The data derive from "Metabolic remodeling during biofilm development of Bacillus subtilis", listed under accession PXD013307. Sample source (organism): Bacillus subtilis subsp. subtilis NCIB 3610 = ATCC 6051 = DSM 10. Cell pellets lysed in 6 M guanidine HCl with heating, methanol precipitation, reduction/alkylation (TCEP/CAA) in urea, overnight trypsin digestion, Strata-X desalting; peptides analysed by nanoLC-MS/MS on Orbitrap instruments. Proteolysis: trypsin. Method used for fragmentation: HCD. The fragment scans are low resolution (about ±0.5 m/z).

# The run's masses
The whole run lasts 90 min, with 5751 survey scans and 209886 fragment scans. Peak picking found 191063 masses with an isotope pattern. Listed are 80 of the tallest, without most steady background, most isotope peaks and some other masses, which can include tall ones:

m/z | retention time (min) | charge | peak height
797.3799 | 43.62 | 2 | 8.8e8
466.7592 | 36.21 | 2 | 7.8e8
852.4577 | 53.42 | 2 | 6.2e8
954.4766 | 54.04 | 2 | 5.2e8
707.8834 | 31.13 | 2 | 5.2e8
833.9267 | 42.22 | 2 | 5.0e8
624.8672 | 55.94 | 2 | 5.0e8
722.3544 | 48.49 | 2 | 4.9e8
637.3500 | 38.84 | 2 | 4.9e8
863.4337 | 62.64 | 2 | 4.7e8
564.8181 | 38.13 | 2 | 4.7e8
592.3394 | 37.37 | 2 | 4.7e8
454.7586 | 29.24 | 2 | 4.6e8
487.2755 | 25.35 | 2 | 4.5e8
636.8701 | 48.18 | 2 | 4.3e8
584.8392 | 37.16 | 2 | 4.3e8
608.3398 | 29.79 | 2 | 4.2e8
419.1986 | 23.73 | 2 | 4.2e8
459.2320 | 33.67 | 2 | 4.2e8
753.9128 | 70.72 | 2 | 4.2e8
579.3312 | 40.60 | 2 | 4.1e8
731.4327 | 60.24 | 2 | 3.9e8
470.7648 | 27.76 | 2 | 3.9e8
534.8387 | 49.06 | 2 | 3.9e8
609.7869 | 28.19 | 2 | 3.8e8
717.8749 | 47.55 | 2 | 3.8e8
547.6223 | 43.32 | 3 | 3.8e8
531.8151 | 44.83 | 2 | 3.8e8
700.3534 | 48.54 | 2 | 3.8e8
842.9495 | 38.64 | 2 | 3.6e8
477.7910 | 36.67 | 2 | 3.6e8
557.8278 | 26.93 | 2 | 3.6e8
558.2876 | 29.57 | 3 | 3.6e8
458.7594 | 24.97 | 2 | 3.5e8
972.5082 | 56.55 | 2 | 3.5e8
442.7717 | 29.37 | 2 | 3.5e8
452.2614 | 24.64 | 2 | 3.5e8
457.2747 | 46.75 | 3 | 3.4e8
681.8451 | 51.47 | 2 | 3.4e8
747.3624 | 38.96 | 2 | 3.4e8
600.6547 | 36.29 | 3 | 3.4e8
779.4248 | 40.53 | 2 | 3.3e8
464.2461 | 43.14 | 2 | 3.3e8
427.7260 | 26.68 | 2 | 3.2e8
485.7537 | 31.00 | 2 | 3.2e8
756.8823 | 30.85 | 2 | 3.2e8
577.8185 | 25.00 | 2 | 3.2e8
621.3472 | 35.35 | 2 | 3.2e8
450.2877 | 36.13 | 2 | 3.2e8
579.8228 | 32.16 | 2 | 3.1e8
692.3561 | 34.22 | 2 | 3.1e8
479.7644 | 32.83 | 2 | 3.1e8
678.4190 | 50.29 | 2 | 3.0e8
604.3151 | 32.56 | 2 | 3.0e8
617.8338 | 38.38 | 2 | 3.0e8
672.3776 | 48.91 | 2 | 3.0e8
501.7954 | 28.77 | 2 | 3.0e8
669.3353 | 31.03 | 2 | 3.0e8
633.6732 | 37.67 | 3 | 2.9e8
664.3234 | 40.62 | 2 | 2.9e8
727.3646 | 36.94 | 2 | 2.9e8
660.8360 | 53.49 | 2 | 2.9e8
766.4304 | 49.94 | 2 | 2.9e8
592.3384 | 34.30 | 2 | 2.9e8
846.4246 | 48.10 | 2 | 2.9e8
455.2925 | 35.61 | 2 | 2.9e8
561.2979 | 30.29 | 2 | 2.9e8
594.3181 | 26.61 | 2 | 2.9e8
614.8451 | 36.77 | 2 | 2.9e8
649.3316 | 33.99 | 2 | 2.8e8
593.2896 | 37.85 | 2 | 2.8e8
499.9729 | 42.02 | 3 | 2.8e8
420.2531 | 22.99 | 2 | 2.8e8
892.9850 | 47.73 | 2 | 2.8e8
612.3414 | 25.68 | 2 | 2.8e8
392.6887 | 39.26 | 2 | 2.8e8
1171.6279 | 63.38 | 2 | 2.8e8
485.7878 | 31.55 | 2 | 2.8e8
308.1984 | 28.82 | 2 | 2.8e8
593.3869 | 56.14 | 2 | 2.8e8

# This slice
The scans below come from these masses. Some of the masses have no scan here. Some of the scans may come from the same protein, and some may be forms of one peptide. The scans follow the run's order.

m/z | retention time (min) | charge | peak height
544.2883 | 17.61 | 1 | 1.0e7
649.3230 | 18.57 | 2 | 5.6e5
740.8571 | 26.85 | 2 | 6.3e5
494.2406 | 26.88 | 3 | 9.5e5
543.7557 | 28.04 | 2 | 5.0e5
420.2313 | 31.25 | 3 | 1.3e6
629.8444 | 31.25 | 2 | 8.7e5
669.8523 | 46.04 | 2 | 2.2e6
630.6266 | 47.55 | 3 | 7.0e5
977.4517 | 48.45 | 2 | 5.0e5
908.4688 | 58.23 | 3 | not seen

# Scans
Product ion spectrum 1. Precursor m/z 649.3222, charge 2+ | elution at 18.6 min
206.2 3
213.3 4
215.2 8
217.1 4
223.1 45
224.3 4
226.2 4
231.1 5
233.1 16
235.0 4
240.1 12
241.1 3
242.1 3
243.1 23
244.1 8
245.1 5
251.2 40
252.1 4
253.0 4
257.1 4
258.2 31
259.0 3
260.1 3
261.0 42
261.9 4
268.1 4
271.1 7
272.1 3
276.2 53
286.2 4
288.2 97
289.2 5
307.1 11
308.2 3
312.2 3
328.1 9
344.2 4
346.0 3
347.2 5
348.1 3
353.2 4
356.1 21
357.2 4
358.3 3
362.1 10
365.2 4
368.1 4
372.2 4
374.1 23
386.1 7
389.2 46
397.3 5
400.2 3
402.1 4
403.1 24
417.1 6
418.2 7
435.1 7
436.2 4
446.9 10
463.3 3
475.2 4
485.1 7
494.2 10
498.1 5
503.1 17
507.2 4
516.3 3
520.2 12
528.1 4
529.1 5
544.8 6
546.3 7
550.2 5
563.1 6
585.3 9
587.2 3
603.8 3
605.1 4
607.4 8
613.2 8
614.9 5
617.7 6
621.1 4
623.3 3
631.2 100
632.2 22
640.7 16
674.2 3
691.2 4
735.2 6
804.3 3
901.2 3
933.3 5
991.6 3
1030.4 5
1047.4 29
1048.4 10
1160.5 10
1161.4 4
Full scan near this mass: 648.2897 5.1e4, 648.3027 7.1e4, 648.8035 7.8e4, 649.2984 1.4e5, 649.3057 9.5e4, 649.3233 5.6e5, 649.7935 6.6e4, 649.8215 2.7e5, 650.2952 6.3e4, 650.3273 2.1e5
Assignment: HLNELQQQC[Carbamidomethyl]K (very strong)
Source protein: UPF0759 protein YunF (yunF, O32135)
Fragment annotation: a2 223.1, b2-H2O 233.1, b2 251.2, y2 307.1, b3-H2O 347.2, b3 365.2, y3-H2O 417.1, y3-NH3 418.2, y3 435.1, b4 494.2, y4 563.1, b5 607.4, y5 691.2, y6 804.3, b8 991.6, y8 1047.4, y8 13C 1048.4, y9 1160.5, y9 13C 1161.4

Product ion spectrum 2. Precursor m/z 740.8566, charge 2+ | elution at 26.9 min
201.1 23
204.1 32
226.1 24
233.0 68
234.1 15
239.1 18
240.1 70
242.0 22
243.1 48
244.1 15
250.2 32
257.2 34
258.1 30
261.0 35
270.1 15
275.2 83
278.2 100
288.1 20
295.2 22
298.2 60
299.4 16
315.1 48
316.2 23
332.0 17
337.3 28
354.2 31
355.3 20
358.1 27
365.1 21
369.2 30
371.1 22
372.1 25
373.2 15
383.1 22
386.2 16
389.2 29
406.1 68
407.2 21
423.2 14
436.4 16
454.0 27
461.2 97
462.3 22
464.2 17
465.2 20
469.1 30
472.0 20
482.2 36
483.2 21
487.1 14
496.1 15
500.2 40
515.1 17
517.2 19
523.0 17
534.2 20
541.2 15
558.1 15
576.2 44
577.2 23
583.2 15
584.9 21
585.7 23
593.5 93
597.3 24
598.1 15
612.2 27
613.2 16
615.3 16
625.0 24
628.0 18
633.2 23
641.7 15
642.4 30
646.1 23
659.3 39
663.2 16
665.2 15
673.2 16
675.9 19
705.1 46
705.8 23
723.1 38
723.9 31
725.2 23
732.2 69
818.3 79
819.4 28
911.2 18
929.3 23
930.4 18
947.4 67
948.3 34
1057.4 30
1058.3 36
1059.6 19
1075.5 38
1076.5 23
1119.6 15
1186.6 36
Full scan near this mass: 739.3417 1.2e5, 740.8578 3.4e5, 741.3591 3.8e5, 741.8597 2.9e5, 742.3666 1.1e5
Assignment: YNQQELEDWKK (very strong)
Source protein: UPF0759 protein YunF (yunF, O32135)
Fragment annotation: a2 250.2, y2-H2O 257.2, b2-NH3 261.0, y2 275.2, b2 278.2, b3-NH3 389.2, b3 406.1, b3 13C 407.2, y3 461.2, y3 13C 462.3, b4-NH3 517.2, b4 534.2, y4 576.2, b5-NH3 646.1, y10++ 659.3, b5 663.2, y5 705.1, precursor-H2O++ 732.2, y6 818.3, y6 13C 819.4, y7 947.4, y7 13C 948.3, y8 1075.5, y8 13C 1076.5

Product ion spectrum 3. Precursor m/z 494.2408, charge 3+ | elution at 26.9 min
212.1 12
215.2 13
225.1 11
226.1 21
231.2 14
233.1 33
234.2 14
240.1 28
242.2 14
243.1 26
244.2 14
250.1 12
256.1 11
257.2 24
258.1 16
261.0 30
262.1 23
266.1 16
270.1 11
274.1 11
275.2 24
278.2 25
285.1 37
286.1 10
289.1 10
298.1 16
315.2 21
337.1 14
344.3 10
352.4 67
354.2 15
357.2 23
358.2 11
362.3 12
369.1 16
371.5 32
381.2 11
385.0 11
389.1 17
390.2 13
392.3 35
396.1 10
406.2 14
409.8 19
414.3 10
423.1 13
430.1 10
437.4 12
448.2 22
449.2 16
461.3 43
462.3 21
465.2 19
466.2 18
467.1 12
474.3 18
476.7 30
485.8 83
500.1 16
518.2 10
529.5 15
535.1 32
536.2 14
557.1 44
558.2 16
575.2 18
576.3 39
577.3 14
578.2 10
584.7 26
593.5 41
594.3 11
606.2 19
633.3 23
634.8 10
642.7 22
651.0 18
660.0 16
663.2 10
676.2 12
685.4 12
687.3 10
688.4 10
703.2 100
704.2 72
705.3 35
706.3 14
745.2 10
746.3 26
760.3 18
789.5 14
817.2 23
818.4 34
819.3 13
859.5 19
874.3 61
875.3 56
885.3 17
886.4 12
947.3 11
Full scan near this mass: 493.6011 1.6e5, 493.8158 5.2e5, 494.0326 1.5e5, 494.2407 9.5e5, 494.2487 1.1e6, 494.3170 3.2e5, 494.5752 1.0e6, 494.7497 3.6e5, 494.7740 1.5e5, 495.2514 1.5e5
Same neutral mass as scan 2, in a different charge state and at about the same time. Shared peaks include scan 2's b2, b3, b5, y2, y3, y4 and y6.
Assignment: YNQQELEDWKK (very strong)
Source protein: UPF0759 protein YunF (yunF, O32135)
Fragment annotation: a2 250.1, y2 275.2, b2 278.2, b3 406.2, y6++ 409.8, y3 461.3, y7++ 474.3, y4 576.3, y4 13C 577.3, b5 663.2, y6 818.4, y6 13C 819.3

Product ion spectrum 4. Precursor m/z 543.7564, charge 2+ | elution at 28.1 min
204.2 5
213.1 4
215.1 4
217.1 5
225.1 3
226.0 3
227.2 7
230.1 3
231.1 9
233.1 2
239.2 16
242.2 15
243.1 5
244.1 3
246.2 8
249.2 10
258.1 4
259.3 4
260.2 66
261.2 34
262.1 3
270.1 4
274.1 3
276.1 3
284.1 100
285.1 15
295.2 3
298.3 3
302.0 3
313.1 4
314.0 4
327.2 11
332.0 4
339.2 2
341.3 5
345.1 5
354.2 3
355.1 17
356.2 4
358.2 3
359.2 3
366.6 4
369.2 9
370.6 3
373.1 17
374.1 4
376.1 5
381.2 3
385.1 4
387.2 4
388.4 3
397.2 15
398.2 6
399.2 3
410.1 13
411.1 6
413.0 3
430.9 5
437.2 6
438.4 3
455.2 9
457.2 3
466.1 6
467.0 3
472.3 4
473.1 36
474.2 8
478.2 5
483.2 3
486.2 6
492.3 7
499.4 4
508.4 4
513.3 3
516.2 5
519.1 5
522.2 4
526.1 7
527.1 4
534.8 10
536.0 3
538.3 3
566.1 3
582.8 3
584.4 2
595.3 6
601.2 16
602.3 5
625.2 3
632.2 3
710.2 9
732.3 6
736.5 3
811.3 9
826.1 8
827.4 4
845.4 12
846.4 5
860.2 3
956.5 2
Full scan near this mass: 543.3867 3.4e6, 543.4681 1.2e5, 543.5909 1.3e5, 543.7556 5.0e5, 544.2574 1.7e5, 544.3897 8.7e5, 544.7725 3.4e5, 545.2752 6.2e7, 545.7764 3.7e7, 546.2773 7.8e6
Assignment: [Gln->pyro-Glu]-QGWMKPDGGK (very strong)
Source protein: UPF0759 protein YunF (yunF, O32135)
Fragment annotation: y2 204.2, a3 327.2, b3 355.1, b3 13C 356.2, y4 376.1, y5-H2O 455.2, y5 473.1, y5 13C 474.2, b4 486.2, precursor-H2O++ 534.8, y6 601.2, y6 13C 602.3, y7 732.3, b7 826.1

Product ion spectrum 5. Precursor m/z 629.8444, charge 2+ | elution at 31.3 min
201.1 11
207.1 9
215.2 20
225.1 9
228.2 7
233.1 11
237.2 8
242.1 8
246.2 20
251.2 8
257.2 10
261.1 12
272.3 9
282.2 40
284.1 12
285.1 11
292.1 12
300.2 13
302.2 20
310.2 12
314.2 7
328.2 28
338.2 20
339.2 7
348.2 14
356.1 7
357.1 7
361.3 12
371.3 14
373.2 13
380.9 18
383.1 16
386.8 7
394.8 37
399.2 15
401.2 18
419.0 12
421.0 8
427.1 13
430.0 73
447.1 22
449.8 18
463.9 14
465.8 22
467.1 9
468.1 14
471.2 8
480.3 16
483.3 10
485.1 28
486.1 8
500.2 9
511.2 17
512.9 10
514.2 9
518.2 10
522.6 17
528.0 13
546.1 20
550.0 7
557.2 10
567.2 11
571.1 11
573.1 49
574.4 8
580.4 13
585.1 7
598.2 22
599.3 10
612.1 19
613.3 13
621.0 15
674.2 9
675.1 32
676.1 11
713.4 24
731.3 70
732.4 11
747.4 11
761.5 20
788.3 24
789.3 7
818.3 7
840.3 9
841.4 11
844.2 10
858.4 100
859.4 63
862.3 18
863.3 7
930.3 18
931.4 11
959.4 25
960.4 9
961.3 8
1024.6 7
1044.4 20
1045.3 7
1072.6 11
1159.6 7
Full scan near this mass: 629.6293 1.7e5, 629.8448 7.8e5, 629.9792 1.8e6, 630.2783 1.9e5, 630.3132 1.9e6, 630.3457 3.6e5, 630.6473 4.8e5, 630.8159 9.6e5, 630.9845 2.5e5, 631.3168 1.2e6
Assignment: VSLTPYLHSNK (very strong)
Source protein: UPF0759 protein YunF (yunF, O32135)
Fragment annotation: y2 261.1, b3-H2O 282.2, b3 300.2, y3 348.2, a4 373.2, b4-H2O 383.1, b4 401.2, y7++ 430.0, y4-H2O 467.1, y4-NH3 468.1, y8++ or b5-H2O 480.3, y4 485.1, y4 13C 486.1, y5 598.2, y5 13C 599.3, precursor-H2O++ 621.0, y7-H2O 840.3, y7 858.4, y7 13C 859.4, y8 959.4, y8 13C 960.4, y9 1072.6, y10 1159.6

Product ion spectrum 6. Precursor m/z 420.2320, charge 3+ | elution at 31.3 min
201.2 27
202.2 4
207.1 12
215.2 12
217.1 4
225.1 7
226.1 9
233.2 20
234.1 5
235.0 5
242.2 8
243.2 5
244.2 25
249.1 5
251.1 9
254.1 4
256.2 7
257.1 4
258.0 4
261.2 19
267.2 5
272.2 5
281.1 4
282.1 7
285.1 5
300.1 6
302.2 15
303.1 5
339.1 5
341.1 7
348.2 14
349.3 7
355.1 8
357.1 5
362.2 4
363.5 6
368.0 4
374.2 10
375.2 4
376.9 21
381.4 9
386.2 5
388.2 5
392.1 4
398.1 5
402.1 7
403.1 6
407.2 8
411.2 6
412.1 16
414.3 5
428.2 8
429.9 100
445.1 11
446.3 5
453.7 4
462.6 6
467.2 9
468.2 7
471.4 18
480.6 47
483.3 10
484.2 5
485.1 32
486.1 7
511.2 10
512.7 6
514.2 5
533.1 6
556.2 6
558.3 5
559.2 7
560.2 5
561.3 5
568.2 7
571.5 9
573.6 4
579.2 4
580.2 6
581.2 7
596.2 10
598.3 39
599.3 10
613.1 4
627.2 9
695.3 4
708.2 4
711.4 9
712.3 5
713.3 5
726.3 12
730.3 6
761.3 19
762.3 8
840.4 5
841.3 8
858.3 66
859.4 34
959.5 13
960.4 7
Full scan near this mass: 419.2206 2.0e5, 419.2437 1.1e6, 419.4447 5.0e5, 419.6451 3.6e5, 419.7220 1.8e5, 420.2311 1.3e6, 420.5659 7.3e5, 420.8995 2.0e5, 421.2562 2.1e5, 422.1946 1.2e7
The same neutral mass as scan 5, at another charge and at about the same time. Recurring here: scan 5's y2, y3, y4, y5, y7, y7++ and y8.
Assignment: VSLTPYLHSNK (very strong)
Source protein: UPF0759 protein YunF (yunF, O32135)
Fragment annotation: y2 261.2, a3 272.2, y3 348.2, y6++ 381.4, y7++ 429.9, y4-H2O 467.2, y8-H2O++ 471.4, y8++ 480.6, y4 485.1, y4 13C 486.1, y10-H2O++ 571.5, y5 598.3, y5 13C 599.3, y6 761.3, y6 13C 762.3, y7 858.3, y7 13C 859.4, y8 959.5, y8 13C 960.4

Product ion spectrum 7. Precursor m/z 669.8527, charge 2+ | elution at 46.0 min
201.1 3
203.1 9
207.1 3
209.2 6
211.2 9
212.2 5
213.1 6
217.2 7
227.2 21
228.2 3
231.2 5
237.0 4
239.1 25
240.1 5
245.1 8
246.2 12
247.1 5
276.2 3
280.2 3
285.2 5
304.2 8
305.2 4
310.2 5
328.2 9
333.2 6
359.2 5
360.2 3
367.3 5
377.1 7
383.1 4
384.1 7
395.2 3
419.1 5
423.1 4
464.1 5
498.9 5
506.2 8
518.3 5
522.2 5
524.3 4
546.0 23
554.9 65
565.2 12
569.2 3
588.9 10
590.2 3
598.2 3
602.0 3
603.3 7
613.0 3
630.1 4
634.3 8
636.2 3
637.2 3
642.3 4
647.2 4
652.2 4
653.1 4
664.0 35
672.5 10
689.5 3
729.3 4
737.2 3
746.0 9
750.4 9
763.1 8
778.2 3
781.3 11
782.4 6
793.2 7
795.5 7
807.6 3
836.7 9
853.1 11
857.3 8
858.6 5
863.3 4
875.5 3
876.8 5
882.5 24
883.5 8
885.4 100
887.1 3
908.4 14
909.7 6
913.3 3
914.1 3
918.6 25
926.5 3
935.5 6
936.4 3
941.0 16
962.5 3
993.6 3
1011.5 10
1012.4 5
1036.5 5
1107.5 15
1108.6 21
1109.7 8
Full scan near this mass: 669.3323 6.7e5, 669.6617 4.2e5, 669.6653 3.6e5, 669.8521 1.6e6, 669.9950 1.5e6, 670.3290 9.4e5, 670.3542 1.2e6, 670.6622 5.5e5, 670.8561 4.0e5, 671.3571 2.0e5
Assignment: ETPETFQFIVK (very strong)
Source protein: UPF0759 protein YunF (yunF, O32135)
Fragment annotation: a2 203.1, b2-H2O 213.1, b2 231.2, y2 246.2, b3-H2O 310.2, b3 328.2, y3 359.2, y9-H2O++ 546.0, y9++ 554.9, y5 634.3, y6 781.3, y6 13C 782.4, y7 882.5, y7 13C 883.5, b8-H2O 962.5, y8-H2O 993.6, y8 1011.5, y8 13C 1012.4, y9 1108.6, y9 13C 1109.7

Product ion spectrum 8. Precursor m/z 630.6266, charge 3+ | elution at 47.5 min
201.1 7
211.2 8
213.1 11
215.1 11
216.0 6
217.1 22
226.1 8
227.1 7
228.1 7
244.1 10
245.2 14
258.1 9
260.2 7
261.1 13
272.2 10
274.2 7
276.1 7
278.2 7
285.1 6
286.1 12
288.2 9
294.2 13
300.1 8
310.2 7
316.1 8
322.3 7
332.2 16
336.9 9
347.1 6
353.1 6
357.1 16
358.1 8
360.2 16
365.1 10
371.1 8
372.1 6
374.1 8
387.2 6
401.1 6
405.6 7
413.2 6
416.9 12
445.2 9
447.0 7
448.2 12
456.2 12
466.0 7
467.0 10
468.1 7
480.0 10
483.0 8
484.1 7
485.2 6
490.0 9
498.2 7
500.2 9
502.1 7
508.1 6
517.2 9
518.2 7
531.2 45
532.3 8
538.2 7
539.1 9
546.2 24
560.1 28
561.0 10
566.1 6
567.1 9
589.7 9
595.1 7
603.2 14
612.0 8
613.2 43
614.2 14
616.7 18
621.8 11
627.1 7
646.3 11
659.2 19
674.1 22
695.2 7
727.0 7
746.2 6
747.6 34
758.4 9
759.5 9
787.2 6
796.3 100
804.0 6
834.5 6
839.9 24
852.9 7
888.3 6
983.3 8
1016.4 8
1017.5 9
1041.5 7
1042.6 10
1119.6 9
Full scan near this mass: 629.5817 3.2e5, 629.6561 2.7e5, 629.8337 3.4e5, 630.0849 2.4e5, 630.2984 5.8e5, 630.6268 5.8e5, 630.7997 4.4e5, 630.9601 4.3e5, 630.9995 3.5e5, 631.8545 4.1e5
Assignment: GEIPFDSKEEMFDAFK (very strong)
Source protein: UPF0759 protein YunF (yunF, O32135)
Fragment annotation: a3 272.2, y2-H2O 276.1, y2 294.2, b3 300.1, y3 365.1, y13+++ 531.2, b10++ 567.1, y15+++ 612.0, y10++ 616.7, b6 659.2, y11++ 674.1, y12++ 747.6, y6 758.4, y13++ 796.3, y8 1016.4

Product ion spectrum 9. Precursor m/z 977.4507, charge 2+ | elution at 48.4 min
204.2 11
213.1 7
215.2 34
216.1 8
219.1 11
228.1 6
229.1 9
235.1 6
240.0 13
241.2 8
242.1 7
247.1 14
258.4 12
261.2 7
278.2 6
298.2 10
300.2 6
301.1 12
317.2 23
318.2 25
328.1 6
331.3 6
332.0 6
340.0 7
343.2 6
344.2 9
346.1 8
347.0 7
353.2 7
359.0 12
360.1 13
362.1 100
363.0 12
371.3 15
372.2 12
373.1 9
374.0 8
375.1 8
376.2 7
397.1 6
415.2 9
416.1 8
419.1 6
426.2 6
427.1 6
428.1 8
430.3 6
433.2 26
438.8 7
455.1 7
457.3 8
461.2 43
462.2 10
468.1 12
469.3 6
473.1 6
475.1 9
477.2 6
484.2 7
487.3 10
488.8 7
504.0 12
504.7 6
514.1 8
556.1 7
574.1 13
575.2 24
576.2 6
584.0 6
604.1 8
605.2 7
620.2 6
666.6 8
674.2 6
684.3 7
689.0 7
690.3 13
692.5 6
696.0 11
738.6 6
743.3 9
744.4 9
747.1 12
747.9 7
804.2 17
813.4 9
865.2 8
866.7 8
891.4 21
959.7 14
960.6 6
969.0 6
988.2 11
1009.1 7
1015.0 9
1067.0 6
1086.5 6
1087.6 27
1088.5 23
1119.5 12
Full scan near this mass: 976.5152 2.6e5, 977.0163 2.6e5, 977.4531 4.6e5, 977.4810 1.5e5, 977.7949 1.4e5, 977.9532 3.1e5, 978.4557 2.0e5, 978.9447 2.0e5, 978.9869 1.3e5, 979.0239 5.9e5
Assignment: DVFVLFNNNSGGDAADNGK (very strong)
Source protein: UPF0759 protein YunF (yunF, O32135)
Fragment annotation: y2 204.2, b2 215.2, y3-H2O 300.2, y3-NH3 301.1, y3 318.2, b3-H2O 344.2, b3 362.1, b3 13C 363.0, y4-H2O 415.2, y4 433.2, b4 461.2, b4 13C 462.2, b5 574.1, y6 575.2, y6 13C 576.2, y7 690.3, y9 804.2, y10 891.4, y12 1119.5

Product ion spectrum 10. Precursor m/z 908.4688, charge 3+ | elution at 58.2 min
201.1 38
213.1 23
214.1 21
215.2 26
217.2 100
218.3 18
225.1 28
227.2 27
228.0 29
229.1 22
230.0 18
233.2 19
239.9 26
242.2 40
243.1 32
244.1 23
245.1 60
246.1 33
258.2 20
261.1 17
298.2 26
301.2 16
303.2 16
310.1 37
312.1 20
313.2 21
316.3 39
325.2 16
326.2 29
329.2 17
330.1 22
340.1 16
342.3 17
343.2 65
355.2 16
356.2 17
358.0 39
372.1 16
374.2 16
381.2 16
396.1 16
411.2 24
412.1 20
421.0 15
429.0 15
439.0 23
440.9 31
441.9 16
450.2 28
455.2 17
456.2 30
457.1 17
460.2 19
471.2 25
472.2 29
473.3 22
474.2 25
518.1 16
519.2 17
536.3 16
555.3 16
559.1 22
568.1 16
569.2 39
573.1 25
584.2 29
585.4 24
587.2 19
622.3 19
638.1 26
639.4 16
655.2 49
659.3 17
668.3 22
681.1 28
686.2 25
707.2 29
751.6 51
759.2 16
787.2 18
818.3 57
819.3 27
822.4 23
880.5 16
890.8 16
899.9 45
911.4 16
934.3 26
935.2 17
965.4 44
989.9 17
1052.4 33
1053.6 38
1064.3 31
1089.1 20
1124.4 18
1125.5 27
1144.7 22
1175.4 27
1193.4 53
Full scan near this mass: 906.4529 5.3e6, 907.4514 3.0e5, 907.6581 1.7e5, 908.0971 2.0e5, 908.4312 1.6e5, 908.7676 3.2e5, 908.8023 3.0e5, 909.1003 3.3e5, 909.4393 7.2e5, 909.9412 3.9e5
Assignment: LQAYSSHFPIVELDASFYAIQPAR (very strong)
Source protein: UPF0759 protein YunF (yunF, O32135)
Fragment annotation: y2-H2O 228.0, b2 242.2, b3 313.2, y3 343.2, y4 471.2, y5 584.2, y6 655.2, b7 787.2, y7 818.3, y7 13C 819.3, b8 934.3, b8 13C 935.2, y8 965.4, y9 1052.4, y20++ 1124.4

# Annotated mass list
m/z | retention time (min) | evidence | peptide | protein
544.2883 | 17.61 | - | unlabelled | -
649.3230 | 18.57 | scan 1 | HLNELQQQC[Carbamidomethyl]K | yunF
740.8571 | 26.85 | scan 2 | YNQQELEDWKK | yunF
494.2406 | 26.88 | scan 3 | YNQQELEDWKK | yunF
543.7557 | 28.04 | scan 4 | [Gln->pyro-Glu]-QGWMKPDGGK | yunF
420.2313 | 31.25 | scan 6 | VSLTPYLHSNK | yunF
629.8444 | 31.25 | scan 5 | VSLTPYLHSNK | yunF
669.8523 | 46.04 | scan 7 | ETPETFQFIVK | yunF
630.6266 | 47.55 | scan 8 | GEIPFDSKEEMFDAFK | yunF
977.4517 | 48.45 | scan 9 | DVFVLFNNNSGGDAADNGK | yunF
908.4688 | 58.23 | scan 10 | LQAYSSHFPIVELDASFYAIQPAR | yunF

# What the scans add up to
- Scans 1, 2, 3, 4, 5, 6, 7, 8, 9 and 10: 8 peptides of UPF0759 protein YunF (yunF, O32135). These scans cover residues 26-49, 57-67, 78-104, 202-211 and 222-261 of its 282 residues.